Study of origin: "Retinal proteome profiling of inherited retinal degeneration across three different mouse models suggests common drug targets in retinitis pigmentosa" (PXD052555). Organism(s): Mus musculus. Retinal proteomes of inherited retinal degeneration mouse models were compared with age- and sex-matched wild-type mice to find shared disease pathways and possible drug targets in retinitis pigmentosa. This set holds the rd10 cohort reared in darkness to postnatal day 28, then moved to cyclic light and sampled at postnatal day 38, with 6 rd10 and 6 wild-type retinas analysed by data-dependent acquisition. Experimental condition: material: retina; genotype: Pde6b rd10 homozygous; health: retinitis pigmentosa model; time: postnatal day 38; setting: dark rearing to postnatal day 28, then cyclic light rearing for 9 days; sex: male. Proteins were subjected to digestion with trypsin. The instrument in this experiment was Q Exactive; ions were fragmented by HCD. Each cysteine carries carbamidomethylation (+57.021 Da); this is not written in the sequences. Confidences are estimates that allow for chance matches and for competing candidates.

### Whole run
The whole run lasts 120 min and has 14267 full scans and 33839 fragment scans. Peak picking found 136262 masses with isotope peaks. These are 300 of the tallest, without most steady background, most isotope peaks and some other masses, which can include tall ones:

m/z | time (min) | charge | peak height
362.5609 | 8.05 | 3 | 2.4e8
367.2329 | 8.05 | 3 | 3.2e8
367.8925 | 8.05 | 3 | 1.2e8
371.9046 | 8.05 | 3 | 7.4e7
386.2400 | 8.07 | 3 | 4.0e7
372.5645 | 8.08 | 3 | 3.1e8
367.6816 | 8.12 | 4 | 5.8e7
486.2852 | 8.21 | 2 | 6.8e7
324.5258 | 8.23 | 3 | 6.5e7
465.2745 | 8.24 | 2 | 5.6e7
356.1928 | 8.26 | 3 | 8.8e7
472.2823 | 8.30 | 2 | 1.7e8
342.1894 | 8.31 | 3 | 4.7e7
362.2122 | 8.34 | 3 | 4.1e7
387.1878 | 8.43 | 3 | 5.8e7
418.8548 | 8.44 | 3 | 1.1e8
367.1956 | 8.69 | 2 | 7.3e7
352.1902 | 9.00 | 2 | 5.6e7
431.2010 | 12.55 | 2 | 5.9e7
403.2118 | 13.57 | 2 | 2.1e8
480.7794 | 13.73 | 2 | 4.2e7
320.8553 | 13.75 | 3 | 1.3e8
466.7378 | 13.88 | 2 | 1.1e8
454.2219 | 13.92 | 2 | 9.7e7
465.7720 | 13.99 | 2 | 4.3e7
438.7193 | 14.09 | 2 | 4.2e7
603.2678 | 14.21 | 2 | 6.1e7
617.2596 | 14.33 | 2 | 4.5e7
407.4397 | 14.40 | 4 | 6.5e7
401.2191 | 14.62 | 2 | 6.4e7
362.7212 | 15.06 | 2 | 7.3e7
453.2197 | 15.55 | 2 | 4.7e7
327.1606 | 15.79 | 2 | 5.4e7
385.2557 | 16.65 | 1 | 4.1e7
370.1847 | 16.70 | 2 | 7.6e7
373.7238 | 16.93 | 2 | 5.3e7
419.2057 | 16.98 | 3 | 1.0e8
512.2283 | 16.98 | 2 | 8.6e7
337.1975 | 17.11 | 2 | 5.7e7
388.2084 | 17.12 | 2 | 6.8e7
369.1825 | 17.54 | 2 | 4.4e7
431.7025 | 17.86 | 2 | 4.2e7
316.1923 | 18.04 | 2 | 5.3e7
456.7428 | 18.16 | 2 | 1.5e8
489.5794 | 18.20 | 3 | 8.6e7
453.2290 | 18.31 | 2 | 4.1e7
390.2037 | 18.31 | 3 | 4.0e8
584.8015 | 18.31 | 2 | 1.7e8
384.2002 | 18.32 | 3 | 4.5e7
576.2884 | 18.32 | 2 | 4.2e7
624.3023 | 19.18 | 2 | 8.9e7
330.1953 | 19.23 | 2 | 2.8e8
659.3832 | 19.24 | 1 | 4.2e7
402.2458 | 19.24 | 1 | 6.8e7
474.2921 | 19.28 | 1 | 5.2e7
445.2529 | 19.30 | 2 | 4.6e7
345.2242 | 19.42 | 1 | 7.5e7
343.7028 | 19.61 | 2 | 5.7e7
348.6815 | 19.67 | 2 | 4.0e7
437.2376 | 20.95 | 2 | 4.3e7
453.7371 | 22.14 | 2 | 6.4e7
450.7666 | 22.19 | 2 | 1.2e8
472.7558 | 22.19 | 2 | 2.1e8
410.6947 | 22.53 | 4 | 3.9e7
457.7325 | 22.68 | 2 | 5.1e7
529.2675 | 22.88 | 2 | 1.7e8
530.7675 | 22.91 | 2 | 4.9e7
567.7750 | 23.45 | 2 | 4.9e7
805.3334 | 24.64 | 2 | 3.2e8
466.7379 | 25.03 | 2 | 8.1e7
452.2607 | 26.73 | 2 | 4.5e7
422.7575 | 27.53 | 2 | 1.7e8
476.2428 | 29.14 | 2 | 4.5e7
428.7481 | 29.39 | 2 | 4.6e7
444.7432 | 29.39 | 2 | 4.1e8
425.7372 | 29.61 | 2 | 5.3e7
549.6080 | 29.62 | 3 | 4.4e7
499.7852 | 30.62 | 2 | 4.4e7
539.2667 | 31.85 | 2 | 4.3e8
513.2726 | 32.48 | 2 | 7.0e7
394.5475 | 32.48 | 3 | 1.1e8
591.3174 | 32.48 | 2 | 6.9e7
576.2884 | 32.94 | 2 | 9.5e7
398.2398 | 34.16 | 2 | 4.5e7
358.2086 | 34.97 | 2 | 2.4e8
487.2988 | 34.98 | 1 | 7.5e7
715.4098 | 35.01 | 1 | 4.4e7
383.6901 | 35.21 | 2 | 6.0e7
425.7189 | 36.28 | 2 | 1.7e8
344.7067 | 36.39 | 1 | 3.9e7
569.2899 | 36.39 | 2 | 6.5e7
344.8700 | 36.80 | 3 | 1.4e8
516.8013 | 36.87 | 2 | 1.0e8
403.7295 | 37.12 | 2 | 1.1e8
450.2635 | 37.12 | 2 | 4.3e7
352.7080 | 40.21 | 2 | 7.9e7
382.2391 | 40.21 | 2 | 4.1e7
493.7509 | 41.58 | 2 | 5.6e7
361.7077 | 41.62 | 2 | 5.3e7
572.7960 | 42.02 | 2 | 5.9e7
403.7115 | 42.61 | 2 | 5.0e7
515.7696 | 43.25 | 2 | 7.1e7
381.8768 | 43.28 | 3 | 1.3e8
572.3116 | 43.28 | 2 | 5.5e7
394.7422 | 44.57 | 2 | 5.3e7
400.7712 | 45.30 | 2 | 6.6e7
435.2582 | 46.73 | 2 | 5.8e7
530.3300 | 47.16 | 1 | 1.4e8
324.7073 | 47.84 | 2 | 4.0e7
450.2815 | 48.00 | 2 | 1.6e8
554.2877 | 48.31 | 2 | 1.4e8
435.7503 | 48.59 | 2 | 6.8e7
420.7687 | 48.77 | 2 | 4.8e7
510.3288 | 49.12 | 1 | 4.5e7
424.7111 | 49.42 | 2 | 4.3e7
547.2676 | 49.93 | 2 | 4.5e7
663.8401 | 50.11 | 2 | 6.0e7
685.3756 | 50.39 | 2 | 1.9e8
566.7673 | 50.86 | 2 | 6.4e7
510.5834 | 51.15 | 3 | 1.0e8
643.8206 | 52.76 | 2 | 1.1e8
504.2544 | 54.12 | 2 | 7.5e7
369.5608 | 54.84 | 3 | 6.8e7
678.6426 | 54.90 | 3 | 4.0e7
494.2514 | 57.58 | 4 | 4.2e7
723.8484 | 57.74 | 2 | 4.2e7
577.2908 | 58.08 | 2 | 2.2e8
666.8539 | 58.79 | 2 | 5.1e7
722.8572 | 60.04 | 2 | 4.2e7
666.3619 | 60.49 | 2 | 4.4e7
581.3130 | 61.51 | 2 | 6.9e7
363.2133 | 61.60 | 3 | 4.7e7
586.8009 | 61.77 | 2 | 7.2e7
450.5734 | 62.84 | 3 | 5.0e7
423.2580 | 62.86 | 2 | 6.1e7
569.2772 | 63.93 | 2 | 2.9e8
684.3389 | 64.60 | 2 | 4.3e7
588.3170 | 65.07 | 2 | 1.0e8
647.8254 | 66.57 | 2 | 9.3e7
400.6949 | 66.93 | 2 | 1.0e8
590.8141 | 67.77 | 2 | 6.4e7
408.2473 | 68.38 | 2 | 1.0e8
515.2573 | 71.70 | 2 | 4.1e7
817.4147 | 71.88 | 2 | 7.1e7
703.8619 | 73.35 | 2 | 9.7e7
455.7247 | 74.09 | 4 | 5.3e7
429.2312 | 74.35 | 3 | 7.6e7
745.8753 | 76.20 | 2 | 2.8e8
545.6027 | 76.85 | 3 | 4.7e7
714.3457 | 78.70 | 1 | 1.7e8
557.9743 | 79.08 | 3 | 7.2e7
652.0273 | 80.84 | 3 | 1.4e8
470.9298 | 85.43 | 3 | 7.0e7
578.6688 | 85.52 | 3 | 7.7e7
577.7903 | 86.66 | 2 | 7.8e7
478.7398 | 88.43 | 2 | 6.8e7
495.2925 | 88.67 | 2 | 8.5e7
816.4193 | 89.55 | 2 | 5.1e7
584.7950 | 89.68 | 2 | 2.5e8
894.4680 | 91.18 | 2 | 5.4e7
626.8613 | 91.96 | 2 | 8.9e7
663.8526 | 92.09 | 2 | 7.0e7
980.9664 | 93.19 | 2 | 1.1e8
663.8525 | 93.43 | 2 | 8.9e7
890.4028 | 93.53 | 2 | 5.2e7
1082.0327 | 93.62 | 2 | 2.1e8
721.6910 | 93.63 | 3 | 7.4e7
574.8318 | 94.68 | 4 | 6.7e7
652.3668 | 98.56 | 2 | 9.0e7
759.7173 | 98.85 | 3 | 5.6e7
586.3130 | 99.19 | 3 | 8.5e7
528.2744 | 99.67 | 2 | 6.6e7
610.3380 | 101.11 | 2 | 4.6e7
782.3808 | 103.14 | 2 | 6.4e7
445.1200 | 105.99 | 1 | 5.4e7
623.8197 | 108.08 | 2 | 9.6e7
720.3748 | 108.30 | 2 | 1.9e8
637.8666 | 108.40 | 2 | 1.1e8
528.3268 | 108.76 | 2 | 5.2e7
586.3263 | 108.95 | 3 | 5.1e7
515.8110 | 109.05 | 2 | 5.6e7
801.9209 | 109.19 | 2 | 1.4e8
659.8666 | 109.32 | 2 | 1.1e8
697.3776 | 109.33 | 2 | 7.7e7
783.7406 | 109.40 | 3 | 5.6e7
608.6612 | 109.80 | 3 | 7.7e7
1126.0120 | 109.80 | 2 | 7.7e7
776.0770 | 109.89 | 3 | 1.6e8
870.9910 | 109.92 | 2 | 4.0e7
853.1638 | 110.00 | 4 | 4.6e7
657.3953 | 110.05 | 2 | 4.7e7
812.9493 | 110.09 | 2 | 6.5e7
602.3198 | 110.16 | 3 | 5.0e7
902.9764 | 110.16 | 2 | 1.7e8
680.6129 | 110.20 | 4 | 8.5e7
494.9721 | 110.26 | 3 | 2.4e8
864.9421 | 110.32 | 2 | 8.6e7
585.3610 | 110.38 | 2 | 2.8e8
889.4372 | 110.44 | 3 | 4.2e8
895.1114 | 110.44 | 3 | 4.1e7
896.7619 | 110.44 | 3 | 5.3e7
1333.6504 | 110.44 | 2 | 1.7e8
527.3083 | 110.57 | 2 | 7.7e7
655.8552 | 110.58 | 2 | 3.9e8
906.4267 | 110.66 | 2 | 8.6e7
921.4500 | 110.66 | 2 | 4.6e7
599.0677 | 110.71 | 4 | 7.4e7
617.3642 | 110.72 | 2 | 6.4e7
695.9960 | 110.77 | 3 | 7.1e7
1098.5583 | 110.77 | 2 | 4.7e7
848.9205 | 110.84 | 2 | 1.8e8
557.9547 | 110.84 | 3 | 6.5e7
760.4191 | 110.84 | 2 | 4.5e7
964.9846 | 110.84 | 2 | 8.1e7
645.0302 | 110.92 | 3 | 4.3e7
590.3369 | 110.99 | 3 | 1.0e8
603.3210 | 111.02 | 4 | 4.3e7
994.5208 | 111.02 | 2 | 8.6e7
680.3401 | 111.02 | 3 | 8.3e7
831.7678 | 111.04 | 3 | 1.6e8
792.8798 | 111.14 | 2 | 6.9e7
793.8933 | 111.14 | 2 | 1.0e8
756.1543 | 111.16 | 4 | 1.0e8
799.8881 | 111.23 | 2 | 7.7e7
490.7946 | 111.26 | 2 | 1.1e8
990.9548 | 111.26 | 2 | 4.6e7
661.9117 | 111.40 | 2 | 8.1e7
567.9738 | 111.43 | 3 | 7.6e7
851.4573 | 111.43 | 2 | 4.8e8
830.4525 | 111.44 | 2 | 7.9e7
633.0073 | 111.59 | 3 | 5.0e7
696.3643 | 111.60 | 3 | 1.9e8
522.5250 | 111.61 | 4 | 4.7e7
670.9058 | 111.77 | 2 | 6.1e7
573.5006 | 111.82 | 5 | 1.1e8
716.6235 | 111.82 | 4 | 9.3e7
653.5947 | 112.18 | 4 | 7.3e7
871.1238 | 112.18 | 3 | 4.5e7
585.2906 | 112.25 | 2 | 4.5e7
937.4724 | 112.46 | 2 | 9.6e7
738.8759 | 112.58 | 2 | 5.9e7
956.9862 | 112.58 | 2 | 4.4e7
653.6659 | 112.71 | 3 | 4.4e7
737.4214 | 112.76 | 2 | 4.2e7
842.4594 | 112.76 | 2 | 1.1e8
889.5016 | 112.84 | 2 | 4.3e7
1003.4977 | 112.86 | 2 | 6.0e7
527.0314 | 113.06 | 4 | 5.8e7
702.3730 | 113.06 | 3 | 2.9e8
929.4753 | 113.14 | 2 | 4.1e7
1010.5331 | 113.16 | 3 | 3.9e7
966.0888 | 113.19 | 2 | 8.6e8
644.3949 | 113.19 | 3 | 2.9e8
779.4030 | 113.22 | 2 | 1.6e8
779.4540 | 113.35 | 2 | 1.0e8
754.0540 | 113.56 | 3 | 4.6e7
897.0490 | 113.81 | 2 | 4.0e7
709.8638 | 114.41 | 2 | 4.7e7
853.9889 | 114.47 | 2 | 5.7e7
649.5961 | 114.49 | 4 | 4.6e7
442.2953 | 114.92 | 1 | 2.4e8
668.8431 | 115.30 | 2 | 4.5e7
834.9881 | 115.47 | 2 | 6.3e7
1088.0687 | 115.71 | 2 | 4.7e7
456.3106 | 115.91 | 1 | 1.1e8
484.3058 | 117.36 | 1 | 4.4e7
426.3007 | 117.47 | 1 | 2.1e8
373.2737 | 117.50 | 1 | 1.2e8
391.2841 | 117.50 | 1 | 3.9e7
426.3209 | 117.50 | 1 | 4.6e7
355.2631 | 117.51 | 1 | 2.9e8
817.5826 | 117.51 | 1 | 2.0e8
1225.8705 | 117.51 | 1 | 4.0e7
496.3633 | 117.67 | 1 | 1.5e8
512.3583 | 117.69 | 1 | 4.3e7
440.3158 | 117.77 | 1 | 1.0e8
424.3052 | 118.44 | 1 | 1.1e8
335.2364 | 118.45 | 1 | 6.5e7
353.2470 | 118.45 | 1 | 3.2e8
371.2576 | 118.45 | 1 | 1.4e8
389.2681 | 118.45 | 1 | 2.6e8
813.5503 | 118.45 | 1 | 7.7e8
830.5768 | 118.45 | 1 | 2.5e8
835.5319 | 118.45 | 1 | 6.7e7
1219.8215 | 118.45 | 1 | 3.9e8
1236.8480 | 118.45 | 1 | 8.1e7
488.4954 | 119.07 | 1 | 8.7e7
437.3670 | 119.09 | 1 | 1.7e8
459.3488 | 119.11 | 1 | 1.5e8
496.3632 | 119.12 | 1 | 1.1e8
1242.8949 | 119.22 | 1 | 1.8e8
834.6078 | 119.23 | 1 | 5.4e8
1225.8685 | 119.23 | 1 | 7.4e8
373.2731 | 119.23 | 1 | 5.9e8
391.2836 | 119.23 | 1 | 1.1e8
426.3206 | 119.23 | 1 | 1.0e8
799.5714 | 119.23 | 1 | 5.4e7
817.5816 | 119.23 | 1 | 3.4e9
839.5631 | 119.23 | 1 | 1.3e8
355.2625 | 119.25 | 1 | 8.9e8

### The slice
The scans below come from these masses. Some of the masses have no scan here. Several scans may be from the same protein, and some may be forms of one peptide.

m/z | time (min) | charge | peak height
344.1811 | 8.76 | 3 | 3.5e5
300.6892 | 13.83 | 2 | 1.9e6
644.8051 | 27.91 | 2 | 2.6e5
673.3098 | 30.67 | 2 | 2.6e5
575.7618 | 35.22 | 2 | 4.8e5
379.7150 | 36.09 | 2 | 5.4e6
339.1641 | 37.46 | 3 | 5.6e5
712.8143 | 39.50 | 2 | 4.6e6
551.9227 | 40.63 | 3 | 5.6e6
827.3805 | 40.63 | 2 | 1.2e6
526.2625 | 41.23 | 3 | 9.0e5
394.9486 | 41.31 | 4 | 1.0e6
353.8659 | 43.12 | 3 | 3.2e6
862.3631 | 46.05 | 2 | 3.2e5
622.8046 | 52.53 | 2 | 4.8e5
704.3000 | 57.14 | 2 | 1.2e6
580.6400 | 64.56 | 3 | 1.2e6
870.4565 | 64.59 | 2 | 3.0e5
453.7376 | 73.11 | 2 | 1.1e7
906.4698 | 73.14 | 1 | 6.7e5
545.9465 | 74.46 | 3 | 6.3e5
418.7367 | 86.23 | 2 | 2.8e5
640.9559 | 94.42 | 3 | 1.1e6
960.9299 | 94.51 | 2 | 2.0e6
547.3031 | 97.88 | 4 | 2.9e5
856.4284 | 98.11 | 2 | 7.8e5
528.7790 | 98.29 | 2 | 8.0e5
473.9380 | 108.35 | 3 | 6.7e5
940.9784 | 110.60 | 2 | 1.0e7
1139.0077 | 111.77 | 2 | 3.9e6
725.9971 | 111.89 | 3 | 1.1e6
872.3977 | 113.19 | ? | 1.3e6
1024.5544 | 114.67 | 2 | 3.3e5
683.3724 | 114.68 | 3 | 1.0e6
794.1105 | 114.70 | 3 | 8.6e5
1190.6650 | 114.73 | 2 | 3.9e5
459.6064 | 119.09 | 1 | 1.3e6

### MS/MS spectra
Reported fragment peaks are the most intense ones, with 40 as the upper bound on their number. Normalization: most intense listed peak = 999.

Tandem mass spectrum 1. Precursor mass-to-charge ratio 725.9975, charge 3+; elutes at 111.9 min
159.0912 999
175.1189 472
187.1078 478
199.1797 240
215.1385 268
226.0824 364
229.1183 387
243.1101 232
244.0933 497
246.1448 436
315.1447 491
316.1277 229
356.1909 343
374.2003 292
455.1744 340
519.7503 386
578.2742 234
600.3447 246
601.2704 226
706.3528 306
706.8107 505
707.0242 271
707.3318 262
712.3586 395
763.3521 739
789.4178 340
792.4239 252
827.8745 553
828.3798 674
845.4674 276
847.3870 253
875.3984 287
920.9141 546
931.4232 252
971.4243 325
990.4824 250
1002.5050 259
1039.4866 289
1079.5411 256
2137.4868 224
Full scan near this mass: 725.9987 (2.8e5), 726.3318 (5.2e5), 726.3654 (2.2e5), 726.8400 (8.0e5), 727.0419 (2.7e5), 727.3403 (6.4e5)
Marked peaks:
175.1189: y1
519.7503: y8(2+)
706.8107: y11(2+)
763.3521: y12(2+)
827.8745: y13(2+)
920.9141: y14(2+)
159.0912: immonium W
828.3798: y13(2+) iso1
Interpretation: FSTWEIVCDSLDDYNRR
Confidence in the match: 0.90
Source protein: L-dopachrome tautomerase (Dct, P29812)

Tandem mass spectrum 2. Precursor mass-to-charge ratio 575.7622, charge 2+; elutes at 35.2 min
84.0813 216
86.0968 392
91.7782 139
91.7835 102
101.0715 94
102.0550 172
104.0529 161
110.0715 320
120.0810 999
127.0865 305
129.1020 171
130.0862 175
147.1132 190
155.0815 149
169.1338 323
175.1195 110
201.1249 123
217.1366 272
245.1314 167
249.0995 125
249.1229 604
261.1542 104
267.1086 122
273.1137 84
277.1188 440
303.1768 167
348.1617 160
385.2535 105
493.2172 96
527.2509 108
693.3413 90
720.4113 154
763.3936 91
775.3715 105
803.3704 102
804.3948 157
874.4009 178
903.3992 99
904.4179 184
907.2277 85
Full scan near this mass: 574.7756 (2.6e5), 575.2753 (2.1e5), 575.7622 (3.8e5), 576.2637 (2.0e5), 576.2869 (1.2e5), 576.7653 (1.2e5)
Marked peaks:
147.1132: y1
261.1542: y2
527.2509: y4
803.3704: y6
874.4009: y7
277.1188: b2
348.1617: b3
129.1020: y1-H2O
130.0862: y1-NH3
493.2172: y8-H2O(2+)
249.1229: a2
249.0995: int. EH-H2O
267.1086: int. EH
84.0813: immonium K-NH3
102.0550: immonium E
110.0715: immonium H
120.0810: immonium F
Interpretation: FEAFEHENK
Confidence in the match: 0.99
Source protein: Vacuolar protein sorting-associated protein 29 (Vps29, Q9QZ88)

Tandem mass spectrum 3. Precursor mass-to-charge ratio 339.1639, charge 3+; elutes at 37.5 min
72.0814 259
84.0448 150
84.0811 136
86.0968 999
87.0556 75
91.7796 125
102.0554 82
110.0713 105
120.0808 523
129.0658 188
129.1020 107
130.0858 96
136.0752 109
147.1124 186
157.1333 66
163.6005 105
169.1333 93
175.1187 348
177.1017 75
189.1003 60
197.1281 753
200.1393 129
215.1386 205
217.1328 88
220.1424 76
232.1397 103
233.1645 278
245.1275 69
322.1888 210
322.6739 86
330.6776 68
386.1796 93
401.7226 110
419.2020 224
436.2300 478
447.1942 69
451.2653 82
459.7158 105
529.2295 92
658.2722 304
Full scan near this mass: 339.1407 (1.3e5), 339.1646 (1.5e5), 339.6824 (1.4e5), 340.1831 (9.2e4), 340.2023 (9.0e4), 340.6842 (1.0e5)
Marked peaks:
175.1187: y1
232.1397: y2
529.2295: y4
658.2722: y5
386.1796: y6(2+)
459.7158: y7(2+)
245.1275: b2
217.1328: a2
84.0448: immonium E-H2O
86.0968: immonium L/I
102.0554: immonium E
110.0713: immonium H
120.0808: immonium F
Interpretation: PFIECHGR
Confidence in the match: 0.99
Source protein: Collagen alpha-1(IV) chain (Col4a1, P02463) (or a close relative)

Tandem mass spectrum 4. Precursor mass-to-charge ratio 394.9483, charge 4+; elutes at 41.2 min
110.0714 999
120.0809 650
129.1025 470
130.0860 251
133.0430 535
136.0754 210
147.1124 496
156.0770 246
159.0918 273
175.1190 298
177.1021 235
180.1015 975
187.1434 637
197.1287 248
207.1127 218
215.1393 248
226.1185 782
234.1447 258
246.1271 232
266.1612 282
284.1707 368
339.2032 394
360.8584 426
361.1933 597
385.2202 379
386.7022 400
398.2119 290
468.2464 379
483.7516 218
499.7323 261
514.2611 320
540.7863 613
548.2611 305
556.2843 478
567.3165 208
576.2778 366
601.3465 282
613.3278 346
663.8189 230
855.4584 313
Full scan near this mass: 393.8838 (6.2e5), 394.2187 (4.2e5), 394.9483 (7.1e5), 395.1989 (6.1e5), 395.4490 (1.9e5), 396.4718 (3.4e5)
Marked peaks:
147.1124: y1
284.1707: y2
398.2119: y3
556.2843: y5
129.1025: y1-H2O
130.0860: y1-NH3
266.1612: y2-H2O
110.0714: immonium H
120.0809: immonium F
133.0430: immonium C(cam)
Interpretation: LM[Oxidation]SFRPICSANHK
Confidence in the match: 0.90
Source protein: Beta-crystallin A1 (Cryba1, P02525)
Looks chimeric with: VPQIEVETHK, 3+, precursor 393.88. Ions: b2 197.1287, y3 385.2202, y4 514.2611, b5 567.3165, y5 613.3278, y7 855.4584

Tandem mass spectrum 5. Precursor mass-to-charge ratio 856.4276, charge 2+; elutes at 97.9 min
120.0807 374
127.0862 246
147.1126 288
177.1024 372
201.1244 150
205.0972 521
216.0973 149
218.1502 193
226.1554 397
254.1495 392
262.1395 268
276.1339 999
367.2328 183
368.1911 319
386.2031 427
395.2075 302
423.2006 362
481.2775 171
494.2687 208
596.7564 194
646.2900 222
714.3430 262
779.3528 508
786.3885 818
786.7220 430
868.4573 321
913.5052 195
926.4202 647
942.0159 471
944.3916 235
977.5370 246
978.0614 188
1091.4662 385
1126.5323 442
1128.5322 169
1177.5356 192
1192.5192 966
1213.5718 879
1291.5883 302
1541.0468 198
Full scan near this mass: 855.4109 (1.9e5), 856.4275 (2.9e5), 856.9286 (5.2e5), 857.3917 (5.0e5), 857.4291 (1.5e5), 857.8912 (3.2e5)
Marked peaks:
147.1126: y1
218.1502: y2
779.3528: y9
926.4202: y10
1126.5323: y12
1213.5718: y13
386.2031: b4
201.1244: y2-NH3
368.1911: b4-H2O
481.2775: b5-H2O
216.0973: int. GGT
120.0807: immonium F
Interpretation: LGNTISSLFGGGTSSDAK
Confidence in the match: 0.90
Source protein: Hypoxia up-regulated protein 1 (Hyou1, Q9JKR6)
Looks chimeric with: GFAFVTFDDHDTVDK, 2+, precursor 857.39. Ions: b2 205.0972, y2 262.1395, b3 276.1339, b4 423.2006, y6 714.3430, y8 944.3916, y9 1091.4662

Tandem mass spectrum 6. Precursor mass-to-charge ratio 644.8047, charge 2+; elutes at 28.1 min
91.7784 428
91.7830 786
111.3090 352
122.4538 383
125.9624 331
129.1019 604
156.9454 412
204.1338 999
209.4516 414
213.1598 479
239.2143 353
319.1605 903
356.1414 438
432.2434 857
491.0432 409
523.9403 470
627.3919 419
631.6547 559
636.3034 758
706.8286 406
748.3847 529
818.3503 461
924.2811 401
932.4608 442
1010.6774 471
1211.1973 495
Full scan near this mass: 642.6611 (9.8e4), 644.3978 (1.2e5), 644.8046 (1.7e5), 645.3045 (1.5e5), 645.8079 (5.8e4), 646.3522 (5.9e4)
Marked peaks: no assignments
Interpretation: none found

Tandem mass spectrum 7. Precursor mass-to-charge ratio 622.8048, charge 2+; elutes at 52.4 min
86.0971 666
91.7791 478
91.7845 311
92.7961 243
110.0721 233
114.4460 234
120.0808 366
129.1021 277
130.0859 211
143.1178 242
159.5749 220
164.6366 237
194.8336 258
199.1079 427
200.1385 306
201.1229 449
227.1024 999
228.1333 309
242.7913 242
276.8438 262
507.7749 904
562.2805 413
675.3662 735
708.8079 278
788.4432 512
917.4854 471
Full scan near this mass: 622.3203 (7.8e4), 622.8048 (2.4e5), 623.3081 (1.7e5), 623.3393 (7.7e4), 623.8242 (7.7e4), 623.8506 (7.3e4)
Marked peaks:
562.2805: y5
675.3662: y6
788.4432: y7
917.4854: y8
507.7749: y9(2+)
129.1021: y1-H2O
130.0859: y1-NH3
200.1385: y2-H2O
201.1229: y2-NH3
199.1079: int. PE-CO
227.1024: int. PE
86.0971: immonium L/I
Interpretation: DDPEILENTAK
Confidence in the match: 0.99
Source protein: a variant or close relative of ABPA20 (Scgb1b20, E9PWZ2)

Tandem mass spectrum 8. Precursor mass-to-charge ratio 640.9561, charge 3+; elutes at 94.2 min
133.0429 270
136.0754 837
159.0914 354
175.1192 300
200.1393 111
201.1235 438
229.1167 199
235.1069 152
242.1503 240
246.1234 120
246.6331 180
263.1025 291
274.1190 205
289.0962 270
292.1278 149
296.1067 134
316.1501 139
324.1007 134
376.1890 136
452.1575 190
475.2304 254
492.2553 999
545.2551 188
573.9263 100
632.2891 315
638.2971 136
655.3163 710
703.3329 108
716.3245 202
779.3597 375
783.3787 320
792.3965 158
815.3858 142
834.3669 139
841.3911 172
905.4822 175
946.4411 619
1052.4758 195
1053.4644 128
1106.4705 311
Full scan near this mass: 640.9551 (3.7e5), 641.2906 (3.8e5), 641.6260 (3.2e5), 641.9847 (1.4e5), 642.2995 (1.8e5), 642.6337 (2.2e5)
Marked peaks:
175.1192: y1
492.2553: y4
246.6331: y4(2+)
655.3163: y5
783.3787: y6
946.4411: y7
1106.4705: y8
242.1503: b2
716.3245: b6
815.3858: b7
475.2304: y4-NH3
638.2971: y5-NH3
289.0962: int. QC
292.1278: int. YQ
296.1067: int. CY-CO
324.1007: int. CY
452.1575: int. CYQ
133.0429: immonium C(cam)
136.0754: immonium Y
159.0914: immonium W
Interpretation: IQCGAWVCYQYPGYR
Confidence in the match: 0.99
Source protein: Beta-crystallin A1 (Cryba1, P02525)

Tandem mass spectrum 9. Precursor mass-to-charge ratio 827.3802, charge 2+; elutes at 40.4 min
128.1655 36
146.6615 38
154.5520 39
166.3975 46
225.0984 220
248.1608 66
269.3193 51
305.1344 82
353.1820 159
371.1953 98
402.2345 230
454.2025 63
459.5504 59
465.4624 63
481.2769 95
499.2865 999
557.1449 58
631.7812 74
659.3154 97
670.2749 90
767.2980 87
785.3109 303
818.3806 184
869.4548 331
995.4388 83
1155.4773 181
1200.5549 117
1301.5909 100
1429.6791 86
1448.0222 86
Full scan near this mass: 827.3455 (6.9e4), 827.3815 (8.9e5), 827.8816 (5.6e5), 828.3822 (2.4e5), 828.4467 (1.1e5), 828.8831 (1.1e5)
Marked peaks:
248.1608: y2
402.2345: y4
499.2865: y5
659.3154: y6
869.4548: y8
1200.5549: y11
1301.5909: y12
1429.6791: y13
225.0984: b2
454.2025: b4
670.2749: b6
785.3109: b7
995.4388: b9
1155.4773: b10
481.2769: y5-H2O
767.2980: b7-H2O
818.3806: precursor-H2O(2+)
353.1820: int. PPGT
Interpretation: HSQTTDDPLCPPGTK
Confidence in the match: 0.99
Source protein: Collagen alpha-1(IV) chain (Col4a1, P02463)

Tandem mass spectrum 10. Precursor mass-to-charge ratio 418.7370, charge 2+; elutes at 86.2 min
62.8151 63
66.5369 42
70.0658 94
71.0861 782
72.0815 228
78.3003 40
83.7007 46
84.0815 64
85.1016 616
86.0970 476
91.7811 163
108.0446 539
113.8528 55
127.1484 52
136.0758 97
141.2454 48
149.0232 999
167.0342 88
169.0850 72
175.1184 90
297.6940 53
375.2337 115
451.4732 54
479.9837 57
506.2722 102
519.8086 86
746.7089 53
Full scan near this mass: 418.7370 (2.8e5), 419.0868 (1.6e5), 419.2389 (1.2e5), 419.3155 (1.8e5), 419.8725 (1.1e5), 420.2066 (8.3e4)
Marked peaks: no assignments
Interpretation: unidentified

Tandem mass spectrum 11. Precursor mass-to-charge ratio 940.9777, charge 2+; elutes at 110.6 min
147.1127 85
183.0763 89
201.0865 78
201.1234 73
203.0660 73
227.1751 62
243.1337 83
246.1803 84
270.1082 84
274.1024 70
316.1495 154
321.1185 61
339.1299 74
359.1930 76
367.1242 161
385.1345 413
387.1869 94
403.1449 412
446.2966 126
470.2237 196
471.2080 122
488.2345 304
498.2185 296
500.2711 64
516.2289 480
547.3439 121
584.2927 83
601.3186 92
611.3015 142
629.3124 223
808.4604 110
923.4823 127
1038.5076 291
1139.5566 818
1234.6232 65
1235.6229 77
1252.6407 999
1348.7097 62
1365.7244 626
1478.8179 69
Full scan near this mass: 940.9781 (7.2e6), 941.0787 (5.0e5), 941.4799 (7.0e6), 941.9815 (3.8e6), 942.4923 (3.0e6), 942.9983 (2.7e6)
Marked peaks:
147.1127: y1
246.1803: y2
446.2966: y4
547.3439: y5
808.4604: y7
923.4823: y8
1038.5076: y9
1139.5566: y10
1252.6407: y11
1365.7244: y12
1478.8179: y13
201.0865: b2
403.1449: b4
516.2289: b5
629.3124: b6
1234.6232: y11-H2O
1235.6229: y11-NH3
183.0763: b2-H2O
270.1082: b3-H2O
385.1345: b4-H2O
498.2185: b5-H2O
611.3015: b6-H2O
488.2345: a5
601.3186: a6
201.1234: int. SI
203.0660: int. SD
227.1751: int. II
274.1024: int. ASD
316.1495: int. SDI
387.1869: int. ASDI
Interpretation: EASDIILTDDNFTSIVK
Confidence in the match: 0.99
Source protein: Plasma membrane calcium-transporting ATPase 1 (Atp2b1, G5E829) (or a close relative)

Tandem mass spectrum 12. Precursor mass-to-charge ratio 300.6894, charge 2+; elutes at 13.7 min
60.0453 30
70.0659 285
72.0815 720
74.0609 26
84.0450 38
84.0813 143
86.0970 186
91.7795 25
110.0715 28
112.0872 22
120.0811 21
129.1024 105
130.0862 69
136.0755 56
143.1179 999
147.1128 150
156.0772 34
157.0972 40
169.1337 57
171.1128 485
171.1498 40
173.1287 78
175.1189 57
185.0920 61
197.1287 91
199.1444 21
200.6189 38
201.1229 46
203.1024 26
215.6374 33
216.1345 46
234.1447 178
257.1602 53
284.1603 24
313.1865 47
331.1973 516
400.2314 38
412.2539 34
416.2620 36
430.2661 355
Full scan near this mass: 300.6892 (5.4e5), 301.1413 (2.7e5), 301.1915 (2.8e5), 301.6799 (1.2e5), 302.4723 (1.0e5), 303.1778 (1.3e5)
Marked peaks: no assignments
Interpretation: no reliable match

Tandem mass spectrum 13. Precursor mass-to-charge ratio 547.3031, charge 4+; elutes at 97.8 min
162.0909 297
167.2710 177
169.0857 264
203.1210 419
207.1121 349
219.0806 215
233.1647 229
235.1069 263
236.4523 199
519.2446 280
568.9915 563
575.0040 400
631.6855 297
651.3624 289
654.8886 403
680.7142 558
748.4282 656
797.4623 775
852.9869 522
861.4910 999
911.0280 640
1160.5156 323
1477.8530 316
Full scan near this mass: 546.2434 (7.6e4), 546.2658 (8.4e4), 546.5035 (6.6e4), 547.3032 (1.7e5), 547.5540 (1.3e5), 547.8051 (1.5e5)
Marked peaks:
654.8886: y11(2+)
797.4623: y13(2+)
861.4910: y14(2+)
911.0280: y15(2+)
651.3624: y16(3+)
235.1069: b2
207.1121: a2
219.0806: int. SM
Interpretation: FSMVQVWPVRQVRPVTEK
Confidence in the match: 0.90
Source protein: V-type proton ATPase catalytic subunit A (Atp6v1a, P50516)

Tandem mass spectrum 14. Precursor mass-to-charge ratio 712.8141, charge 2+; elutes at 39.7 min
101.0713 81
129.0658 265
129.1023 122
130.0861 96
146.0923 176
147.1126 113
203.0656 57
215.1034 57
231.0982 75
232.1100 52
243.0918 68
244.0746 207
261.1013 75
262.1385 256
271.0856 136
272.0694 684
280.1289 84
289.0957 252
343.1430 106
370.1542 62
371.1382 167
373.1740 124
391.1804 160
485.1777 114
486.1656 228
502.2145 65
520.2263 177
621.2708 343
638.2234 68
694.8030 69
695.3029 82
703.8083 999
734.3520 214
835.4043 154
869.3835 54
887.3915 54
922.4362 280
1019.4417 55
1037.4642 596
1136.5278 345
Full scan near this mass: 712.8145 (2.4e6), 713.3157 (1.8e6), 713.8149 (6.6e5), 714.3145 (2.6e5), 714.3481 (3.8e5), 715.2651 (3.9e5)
Marked peaks:
147.1126: y1
262.1385: y2
391.1804: y3
520.2263: y4
621.2708: y5
734.3520: y6
835.4043: y7
922.4362: y8
1037.4642: y9
1136.5278: y10
289.0957: b2
129.1023: y1-H2O
130.0861: y1-NH3
373.1740: y3-H2O
502.2145: y4-H2O
1019.4417: y9-H2O
271.0856: b2-H2O
272.0694: b2-NH3
370.1542: b3-H2O
371.1382: b3-NH3
485.1777: b4-H2O
486.1656: b4-NH3
887.3915: b8-H2O
101.0713: a1
261.1013: a2
703.8083: precursor-H2O(2+)
203.0656: int. DS
215.1034: int. VD
231.0982: int. TE
Interpretation: QCVDSTLTEEDK
Confidence in the match: 0.99
Source protein: ABPA20 (Scgb1b20, E9PWZ2)

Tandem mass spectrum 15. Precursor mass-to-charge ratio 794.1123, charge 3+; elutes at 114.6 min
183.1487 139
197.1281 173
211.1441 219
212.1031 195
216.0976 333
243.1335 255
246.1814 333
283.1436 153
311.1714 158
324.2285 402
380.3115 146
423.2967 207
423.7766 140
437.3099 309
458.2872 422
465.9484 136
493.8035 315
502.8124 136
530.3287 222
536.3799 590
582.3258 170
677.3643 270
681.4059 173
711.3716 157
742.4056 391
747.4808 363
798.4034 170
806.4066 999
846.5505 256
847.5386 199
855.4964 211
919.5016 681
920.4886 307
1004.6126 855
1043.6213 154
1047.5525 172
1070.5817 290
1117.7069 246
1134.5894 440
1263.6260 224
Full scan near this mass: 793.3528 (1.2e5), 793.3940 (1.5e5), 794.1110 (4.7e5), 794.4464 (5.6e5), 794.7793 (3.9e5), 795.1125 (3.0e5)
Marked peaks:
246.1814: y2
530.3287: y5
677.3643: y6
806.4066: y7
919.5016: y8
1047.5525: y9
1134.5894: y10
1263.6260: y11
197.1281: b2
423.2967: b4
536.3799: b5
747.4808: b7
846.5505: b8
1004.6126: b10
1117.7069: b11
742.4056: y7-CH4SO
855.4964: y8-CH4SO
1070.5817: y10-CH4SO
183.1487: int. PL-CO
211.1441: int. PL
212.1031: int. PN
216.0976: int. SQ
243.1335: int. LE
311.1714: int. PNV
324.2285: int. PLL
437.3099: int. PLLL
582.3258: int. PNVSAL
Interpretation: VPLLLPNVSALESQIEM[Oxidation]GNIVK
Confidence in the match: 0.98
Source protein: Reticulon-4 (Rtn4, Q99P72)

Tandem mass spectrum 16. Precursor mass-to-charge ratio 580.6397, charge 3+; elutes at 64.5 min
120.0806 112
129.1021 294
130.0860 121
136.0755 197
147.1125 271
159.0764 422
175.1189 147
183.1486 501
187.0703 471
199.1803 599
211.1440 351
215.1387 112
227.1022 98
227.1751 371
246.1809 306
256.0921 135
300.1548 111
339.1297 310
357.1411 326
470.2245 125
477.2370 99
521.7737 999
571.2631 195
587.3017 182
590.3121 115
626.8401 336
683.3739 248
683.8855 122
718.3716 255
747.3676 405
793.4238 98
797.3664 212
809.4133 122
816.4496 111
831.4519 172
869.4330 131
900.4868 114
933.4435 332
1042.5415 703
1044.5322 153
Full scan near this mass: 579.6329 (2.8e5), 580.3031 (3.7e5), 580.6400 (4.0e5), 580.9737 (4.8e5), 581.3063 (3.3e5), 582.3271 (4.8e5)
Marked peaks:
147.1125: y1
246.1809: y2
587.3017: y5
816.4496: y7
1042.5415: y9
521.7737: y9(2+)
626.8401: y11(2+)
683.3739: y12(2+)
187.0703: b2
129.1021: y1-H2O
130.0860: y1-NH3
256.0921: b3-H2O
357.1411: b4-H2O
470.2245: b5-H2O
159.0764: a2
183.1486: int. IP-CO
211.1440: int. IP
215.1387: int. TI
227.1022: int. PE
Interpretation: DASTIPIPETKPEDVK
Confidence in the match: 0.99
Source protein: High mobility group nucleosome-binding domain-containing protein 5 (Hmgn5, Q9JL35)

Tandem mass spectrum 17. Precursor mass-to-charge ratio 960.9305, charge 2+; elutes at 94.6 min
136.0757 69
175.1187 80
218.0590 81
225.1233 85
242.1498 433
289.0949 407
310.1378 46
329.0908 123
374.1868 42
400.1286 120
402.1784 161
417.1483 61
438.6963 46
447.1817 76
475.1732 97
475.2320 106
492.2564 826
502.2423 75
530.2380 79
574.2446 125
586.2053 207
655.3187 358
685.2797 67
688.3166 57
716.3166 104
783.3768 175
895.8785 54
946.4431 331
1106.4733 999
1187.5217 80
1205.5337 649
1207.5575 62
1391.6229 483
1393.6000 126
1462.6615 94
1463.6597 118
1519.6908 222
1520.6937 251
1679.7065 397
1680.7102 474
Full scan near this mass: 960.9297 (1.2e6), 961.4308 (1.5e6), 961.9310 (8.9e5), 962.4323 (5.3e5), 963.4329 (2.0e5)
The same neutral mass as scan 8, at another charge and at about the same time. Shared peaks include scan 8's b2, b6, y1, y4, y5, y6, y7 and y8.
Marked peaks:
175.1187: y1
492.2564: y4
655.3187: y5
783.3768: y6
946.4431: y7
1106.4733: y8
1205.5337: y9
1391.6229: y10
1462.6615: y11
1679.7065: y13
242.1498: b2
402.1784: b3
530.2380: b5
716.3166: b6
475.2320: y4-NH3
895.8785: y14-NH3(2+)
225.1233: b2-NH3
374.1868: a3
502.2423: a5
218.0590: int. CG
289.0949: int. QC
475.1732: int. CGAW
136.0757: immonium Y
1463.6597: y11 iso1
1680.7102: y13 iso1
Interpretation: IQCGAWVCYQYPGYR
Confidence in the match: 0.99
Source protein: Beta-crystallin A1 (Cryba1, P02525)

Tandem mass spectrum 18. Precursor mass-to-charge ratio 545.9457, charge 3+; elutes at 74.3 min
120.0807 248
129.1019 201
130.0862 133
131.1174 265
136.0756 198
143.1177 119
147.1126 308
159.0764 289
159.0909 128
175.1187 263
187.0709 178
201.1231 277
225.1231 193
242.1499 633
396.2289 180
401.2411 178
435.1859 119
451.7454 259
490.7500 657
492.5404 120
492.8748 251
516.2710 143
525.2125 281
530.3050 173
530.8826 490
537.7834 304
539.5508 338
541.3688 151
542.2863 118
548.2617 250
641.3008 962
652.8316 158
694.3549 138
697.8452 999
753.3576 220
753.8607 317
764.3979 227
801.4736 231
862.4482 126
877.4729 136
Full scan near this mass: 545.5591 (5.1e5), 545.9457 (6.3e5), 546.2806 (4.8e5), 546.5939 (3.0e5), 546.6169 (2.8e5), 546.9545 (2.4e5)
Marked peaks:
175.1187: y1
490.7500: y8(2+)
548.2617: y9(2+)
641.3008: y10(2+)
697.8452: y11(2+)
242.1499: b2
753.3576: y12-NH3(2+)
225.1231: b2-NH3
136.0756: immonium Y
159.0909: immonium W
753.8607: y12-NH3(2+) iso1
Interpretation: LQIWDTAGQERYR
Confidence in the match: 0.85
Alternative assignments: something unlisted (confidence 0.15)
Source protein: Ras-related protein Rab-3A (Rab3a, P63011) (or a close relative)

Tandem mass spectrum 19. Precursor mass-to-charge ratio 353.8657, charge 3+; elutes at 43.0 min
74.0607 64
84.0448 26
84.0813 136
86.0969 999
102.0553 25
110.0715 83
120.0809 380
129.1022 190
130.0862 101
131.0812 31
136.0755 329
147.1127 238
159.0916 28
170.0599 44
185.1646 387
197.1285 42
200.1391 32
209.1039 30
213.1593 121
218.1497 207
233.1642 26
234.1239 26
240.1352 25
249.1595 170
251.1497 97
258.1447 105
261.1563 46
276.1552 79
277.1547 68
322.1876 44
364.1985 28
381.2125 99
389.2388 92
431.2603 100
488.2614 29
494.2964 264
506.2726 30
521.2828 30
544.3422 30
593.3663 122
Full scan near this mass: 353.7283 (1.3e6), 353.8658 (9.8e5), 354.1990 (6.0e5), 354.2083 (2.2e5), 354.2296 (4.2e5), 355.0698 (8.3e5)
Marked peaks:
147.1127: y1
74.0607: y1(2+)
276.1552: y2
389.2388: y3
251.1497: b2
322.1876: b3
129.1022: y1-H2O
130.0862: y1-NH3
258.1447: y2-H2O
506.2726: b5-H2O
209.1039: int. HA
84.0448: immonium E-H2O
84.0813: immonium K-NH3
86.0969: immonium L/I
102.0553: immonium E
110.0715: immonium H
120.0809: immonium F
Interpretation: IHATTFIEK
Confidence in the match: 0.99
Source protein: ABPA20 (Scgb1b20, E9PWZ2)

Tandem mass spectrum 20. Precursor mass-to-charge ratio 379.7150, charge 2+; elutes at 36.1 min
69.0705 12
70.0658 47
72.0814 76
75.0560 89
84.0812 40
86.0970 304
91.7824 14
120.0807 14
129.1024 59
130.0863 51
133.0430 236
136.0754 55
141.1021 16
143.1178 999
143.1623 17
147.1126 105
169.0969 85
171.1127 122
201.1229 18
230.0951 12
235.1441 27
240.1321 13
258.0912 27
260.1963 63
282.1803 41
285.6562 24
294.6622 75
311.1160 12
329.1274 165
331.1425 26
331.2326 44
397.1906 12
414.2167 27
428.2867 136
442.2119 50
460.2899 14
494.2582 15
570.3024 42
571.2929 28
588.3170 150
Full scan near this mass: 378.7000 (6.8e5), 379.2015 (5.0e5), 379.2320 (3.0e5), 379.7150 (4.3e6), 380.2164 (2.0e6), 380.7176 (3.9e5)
Marked peaks:
147.1126: y1
260.1963: y2
331.2326: y3
428.2867: y4
588.3170: y5
294.6622: y5(2+)
171.1127: b2
331.1425: b3
129.1024: y1-H2O
130.0863: y1-NH3
571.2929: y5-NH3
143.1178: a2
141.1021: int. PA-CO
169.0969: int. PA
230.0951: int. CP-CO
258.0912: int. CP
282.1803: int. PAI
329.1274: int. CPA
442.2119: int. ICPA
70.0658: immonium P
84.0812: immonium K-NH3
86.0970: immonium L/I
133.0430: immonium C(cam)
Interpretation: GICPAIK
Confidence in the match: 0.98
Source protein: ABPA20 (Scgb1b20, E9PWZ2)

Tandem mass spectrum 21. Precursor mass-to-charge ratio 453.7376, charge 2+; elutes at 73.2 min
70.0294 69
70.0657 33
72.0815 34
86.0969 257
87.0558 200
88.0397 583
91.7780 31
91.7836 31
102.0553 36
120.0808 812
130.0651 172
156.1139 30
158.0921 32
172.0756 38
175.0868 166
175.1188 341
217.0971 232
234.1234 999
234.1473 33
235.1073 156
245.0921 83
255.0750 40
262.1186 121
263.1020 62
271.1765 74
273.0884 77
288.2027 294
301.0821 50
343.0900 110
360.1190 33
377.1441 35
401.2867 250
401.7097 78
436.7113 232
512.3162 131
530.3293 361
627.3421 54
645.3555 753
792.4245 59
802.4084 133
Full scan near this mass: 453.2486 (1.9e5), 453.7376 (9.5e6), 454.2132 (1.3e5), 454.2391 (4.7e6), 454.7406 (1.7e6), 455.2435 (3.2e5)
Marked peaks:
175.1188: y1
288.2027: y2
401.2867: y3
530.3293: y4
645.3555: y5
792.4245: y6
262.1186: b2
377.1441: b3
158.0921: y1-NH3
271.1765: y2-NH3
512.3162: y4-H2O
627.3421: y5-H2O
245.0921: b2-NH3
360.1190: b3-NH3
87.0558: a1
234.1234: a2
235.1073: int. FD-CO
263.1020: int. FD
86.0969: immonium L/I
88.0397: immonium D
102.0553: immonium E
120.0808: immonium F
Interpretation: NFDEILR
Confidence in the match: 0.99
Source protein: Peroxiredoxin-6 (Prdx6, O08709)

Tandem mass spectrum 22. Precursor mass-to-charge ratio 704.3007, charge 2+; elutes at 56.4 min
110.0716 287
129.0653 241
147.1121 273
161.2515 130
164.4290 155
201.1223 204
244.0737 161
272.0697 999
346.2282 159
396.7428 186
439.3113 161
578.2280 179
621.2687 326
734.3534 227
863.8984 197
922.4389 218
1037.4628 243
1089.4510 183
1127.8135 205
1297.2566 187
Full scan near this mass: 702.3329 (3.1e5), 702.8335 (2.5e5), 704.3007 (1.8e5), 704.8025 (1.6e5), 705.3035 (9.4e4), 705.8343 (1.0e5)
Against scan 14, this peptide measures about 17.03 Da lighter. Shared peaks include that scan's y1, y5, y6, y8 and y9. Moved by the same mass: scan 14's b2 to 272.0697.
Marked peaks:
147.1121: y1
621.2687: y5
734.3534: y6
922.4389: y8
1037.4628: y9
272.0697: b2
244.0737: a2
Interpretation: [Gln->pyro-Glu]-QCVDSTLTEEDK
Confidence in the match: 0.99
Source protein: ABPA20 (Scgb1b20, E9PWZ2)

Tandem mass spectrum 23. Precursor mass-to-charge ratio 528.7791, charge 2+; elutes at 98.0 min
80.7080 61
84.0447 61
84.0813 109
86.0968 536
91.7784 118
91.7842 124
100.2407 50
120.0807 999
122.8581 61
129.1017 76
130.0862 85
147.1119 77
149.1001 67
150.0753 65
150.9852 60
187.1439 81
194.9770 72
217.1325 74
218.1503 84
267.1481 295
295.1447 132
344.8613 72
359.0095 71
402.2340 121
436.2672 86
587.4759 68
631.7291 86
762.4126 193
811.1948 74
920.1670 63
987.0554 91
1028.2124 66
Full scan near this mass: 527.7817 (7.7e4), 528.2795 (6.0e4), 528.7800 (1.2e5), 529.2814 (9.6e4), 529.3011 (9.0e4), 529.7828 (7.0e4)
Marked peaks:
147.1119: y1
218.1503: y2
402.2340: y4
762.4126: y7
295.1447: b2
129.1017: y1-H2O
130.0862: y1-NH3
267.1481: a2
84.0813: immonium K-NH3
120.0807: immonium F
Interpretation: FFVNFPSAK
Confidence in the match: 0.99
Source protein: Cytoglobin (Cygb, Q9CX80)

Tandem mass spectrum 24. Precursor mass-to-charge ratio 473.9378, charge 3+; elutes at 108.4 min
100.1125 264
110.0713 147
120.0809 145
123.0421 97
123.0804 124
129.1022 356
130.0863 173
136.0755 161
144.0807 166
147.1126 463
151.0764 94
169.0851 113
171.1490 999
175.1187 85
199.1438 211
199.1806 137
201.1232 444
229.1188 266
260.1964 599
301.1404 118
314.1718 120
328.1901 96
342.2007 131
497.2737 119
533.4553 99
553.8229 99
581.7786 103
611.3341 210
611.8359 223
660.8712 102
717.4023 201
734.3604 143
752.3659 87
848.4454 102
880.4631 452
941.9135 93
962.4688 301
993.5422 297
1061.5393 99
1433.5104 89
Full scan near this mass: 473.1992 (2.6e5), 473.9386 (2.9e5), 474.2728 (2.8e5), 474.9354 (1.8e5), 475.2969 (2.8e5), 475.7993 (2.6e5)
Marked peaks:
147.1126: y1
260.1964: y2
717.4023: y5
880.4631: y6
993.5422: y7
497.2737: y7(2+)
553.8229: y8(2+)
611.3341: y9(2+)
660.8712: y10(2+)
199.1438: b2
314.1718: b3
129.1022: y1-H2O
130.0863: y1-NH3
171.1490: a2
201.1232: int. DL-CO
229.1188: int. DL
342.2007: int. DLL
136.0755: immonium Y
611.8359: y9(2+) iso1
Interpretation: VVDLLYWRDIK
Confidence in the match: 0.99
Source protein: Reticulon-4 (Rtn4, Q99P72)

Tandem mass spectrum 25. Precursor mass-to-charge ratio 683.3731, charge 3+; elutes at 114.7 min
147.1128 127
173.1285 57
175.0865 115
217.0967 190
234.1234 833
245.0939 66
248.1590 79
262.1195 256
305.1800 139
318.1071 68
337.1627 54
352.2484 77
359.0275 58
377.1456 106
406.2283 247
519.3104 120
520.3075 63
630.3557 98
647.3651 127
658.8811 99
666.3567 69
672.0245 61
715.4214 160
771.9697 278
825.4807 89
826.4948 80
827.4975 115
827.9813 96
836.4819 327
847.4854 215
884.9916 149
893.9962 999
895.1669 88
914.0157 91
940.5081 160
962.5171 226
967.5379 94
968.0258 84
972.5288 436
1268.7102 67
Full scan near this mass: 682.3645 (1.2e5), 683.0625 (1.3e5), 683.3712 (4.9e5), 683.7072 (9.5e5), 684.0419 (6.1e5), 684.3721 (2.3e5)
Marked peaks:
147.1128: y1
248.1590: y2
305.1800: y3
406.2283: y4
519.3104: y5
647.3651: y6
847.4854: y8
962.5171: y9
658.8811: y12(2+)
715.4214: y13(2+)
771.9697: y14(2+)
836.4819: y15(2+)
893.9962: y16(2+)
967.5379: y17(2+)
262.1195: b2
377.1456: b3
630.3557: y6-NH3
827.9813: y15-NH3(2+)
884.9916: y16-H2O(2+)
245.0939: b2-NH3
234.1234: a2
Interpretation: NFDEILRVVDSLQLTGTK
Confidence in the match: 0.99
Source protein: Peroxiredoxin-6 (Prdx6, O08709)

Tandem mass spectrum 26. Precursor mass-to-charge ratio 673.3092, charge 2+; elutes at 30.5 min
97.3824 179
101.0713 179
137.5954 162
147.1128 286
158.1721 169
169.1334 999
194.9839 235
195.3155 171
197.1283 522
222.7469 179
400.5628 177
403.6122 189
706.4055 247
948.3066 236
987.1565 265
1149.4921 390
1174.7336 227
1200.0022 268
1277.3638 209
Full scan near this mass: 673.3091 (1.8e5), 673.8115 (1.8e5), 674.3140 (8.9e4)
Marked peaks:
147.1128: y1
1149.4921: y10
197.1283: b2
169.1334: a2
101.0713: immonium Q
Interpretation: PVEDEDDTGLQK
Confidence in the match: 0.60
Alternative assignments: something unlisted (confidence 0.40)
Source protein: Protocadherin 1 (Pcdh1, F7BJK1), if the peptide is right

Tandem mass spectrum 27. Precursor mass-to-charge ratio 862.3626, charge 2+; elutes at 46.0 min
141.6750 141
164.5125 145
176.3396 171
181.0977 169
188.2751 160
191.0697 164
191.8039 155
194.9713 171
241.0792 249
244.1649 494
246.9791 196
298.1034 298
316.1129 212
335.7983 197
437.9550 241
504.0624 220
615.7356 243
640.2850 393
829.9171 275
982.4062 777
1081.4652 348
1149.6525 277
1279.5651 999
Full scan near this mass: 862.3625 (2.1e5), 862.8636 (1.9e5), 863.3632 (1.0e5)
Marked peaks:
244.1649: y2
982.4062: y8
1081.4652: y9
1279.5651: y11
640.2850: y11(2+)
316.1129: b3
298.1034: b3-H2O
Interpretation: EGEEPTVYSDDEEPK
Confidence in the match: 0.90
Source protein: Membrane-associated progesterone receptor component 1 (Pgrmc1, O55022)

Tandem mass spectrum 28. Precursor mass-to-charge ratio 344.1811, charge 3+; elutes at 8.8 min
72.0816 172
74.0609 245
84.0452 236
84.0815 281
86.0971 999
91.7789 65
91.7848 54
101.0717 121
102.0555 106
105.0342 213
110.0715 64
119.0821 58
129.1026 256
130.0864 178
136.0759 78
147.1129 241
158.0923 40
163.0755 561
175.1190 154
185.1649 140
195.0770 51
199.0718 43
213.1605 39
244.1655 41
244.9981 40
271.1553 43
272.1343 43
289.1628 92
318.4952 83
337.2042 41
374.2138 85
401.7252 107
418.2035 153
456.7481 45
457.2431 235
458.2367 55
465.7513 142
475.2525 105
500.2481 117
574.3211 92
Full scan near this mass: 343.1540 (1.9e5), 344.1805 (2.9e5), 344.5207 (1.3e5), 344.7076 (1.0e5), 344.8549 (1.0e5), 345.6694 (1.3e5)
Marked peaks:
175.1190: y1
289.1628: y2
418.2035: y3
500.2481: b5
158.0923: y1-NH3
272.1343: y2-NH3
84.0452: immonium E-H2O
84.0815: immonium K-NH3
86.0971: immonium L/I
101.0717: immonium Q
102.0555: immonium E
Interpretation: KQDGAIENR
Confidence in the match: 0.98
Source protein: Plasma membrane calcium-transporting ATPase 1 (Atp2b1, G5E829)

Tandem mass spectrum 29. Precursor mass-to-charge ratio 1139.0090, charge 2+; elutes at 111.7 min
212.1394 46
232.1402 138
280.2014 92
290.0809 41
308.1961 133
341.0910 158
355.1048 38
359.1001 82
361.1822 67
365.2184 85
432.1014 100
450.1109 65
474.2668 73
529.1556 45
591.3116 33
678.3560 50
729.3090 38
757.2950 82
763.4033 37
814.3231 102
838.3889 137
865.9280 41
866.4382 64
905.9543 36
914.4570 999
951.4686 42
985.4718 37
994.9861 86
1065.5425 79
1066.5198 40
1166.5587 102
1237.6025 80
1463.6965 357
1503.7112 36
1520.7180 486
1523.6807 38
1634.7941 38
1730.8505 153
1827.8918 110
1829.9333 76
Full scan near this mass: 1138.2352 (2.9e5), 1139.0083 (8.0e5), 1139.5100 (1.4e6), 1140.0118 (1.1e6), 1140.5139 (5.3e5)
Marked peaks:
232.1402: y2
361.1822: y3
474.2668: y4
678.3560: y6
838.3889: y7
951.4686: y8
1166.5587: y10
1237.6025: y11
1463.6965: y13
1520.7180: y14
1730.8505: y16
865.9280: y16(2+)
1827.8918: y17
914.4570: y17(2+)
290.0809: b2
450.1109: b3
757.2950: b6
814.3231: b7
985.4718: y18-H2O(2+)
432.1014: b3-H2O
529.1556: b4-H2O
729.3090: a6
308.1961: int. PPL
365.2184: int. PPLG
591.3116: int. PPLGPE
Interpretation: ECCPPLGPEATNICGFLEGR
Confidence in the match: 0.99
Source protein: L-dopachrome tautomerase (Dct, P29812)

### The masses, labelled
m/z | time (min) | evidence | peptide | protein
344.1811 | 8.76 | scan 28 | KQDGAIENR | Atp2b1
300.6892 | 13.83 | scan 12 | unknown | -
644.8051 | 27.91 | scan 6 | unknown | -
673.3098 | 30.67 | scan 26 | PVEDEDDTGLQK (uncertain) | Pcdh1, if the peptide is right
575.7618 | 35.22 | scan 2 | FEAFEHENK | Vps29
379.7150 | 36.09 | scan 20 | GICPAIK | Scgb1b20
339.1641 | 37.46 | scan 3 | PFIECHGR | Col4a1 (or a close relative)
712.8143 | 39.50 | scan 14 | QCVDSTLTEEDK | Scgb1b20
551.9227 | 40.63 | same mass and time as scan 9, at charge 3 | HSQTTDDPLCPPGTK | Col4a1
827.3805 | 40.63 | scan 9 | HSQTTDDPLCPPGTK | Col4a1
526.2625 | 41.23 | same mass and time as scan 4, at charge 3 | LM[Oxidation]SFRPICSANHK | Cryba1
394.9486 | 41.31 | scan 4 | LM[Oxidation]SFRPICSANHK | Cryba1
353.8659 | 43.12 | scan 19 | IHATTFIEK | Scgb1b20
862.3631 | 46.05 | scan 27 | EGEEPTVYSDDEEPK | Pgrmc1
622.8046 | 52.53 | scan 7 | DDPEILENTAK | a variant or close relative of Scgb1b20
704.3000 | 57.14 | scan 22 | [Gln->pyro-Glu]-QCVDSTLTEEDK | Scgb1b20
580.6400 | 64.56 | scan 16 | DASTIPIPETKPEDVK | Hmgn5
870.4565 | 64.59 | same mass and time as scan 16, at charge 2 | DASTIPIPETKPEDVK | Hmgn5
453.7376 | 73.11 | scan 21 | NFDEILR | Prdx6
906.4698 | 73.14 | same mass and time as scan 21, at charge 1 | NFDEILR | Prdx6
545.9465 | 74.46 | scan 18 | LQIWDTAGQERYR | Rab3a (or a close relative)
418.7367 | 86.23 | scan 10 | unknown | -
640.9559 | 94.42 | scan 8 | IQCGAWVCYQYPGYR | Cryba1
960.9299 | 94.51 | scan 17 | IQCGAWVCYQYPGYR | Cryba1
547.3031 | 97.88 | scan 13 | FSMVQVWPVRQVRPVTEK | Atp6v1a
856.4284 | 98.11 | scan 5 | LGNTISSLFGGGTSSDAK | Hyou1
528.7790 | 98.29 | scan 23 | FFVNFPSAK | Cygb
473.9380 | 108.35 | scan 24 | VVDLLYWRDIK | Rtn4
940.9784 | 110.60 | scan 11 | EASDIILTDDNFTSIVK | Atp2b1 (or a close relative)
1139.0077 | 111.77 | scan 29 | ECCPPLGPEATNICGFLEGR | Dct
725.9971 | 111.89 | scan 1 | FSTWEIVCDSLDDYNRR | Dct
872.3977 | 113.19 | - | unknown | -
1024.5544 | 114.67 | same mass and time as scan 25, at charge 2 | NFDEILRVVDSLQLTGTK | Prdx6
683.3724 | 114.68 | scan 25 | NFDEILRVVDSLQLTGTK | Prdx6
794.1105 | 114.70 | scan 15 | VPLLLPNVSALESQIEM[Oxidation]GNIVK | Rtn4
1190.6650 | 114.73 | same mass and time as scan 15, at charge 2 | VPLLLPNVSALESQIEM[Oxidation]GNIVK | Rtn4
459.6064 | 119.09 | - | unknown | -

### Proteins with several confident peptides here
- Scans 1 and 29: 2 peptides of L-dopachrome tautomerase (Dct, P29812). These scans cover residues 39-58 and 279-295 of its 517 residues.
- Scans 3 and 9: 2 peptides of Collagen alpha-1(IV) chain (Col4a1, P02463). These scans cover residues 1451-1465 and 1612-1619 of its 1669 residues. 1 of the peptides could also come from a close relative.
- Scans 4, 8 and 17: 2 peptides of Beta-crystallin A1 (Cryba1, P02525). These scans cover residues 93-105 and 146-160 of its 198 residues.
- Scans 7, 14, 19, 20 and 22: 4 peptides of ABPA20 (Scgb1b20, E9PWZ2) or of its close relatives.
- Scans 11 and 28: 2 peptides of Plasma membrane calcium-transporting ATPase 1 (Atp2b1, G5E829). These scans cover residues 312-320 and 824-840 of its 1220 residues. 1 of the peptides could also come from a close relative.
- Scans 15 and 24: 2 peptides of Reticulon-4 (Rtn4, Q99P72). These scans cover residues 918-939 and 975-985 of its 1162 residues.
- Scans 21 and 25: 2 peptides of Peroxiredoxin-6 (Prdx6, O08709). These scans cover residues 156-173 of its 224 residues.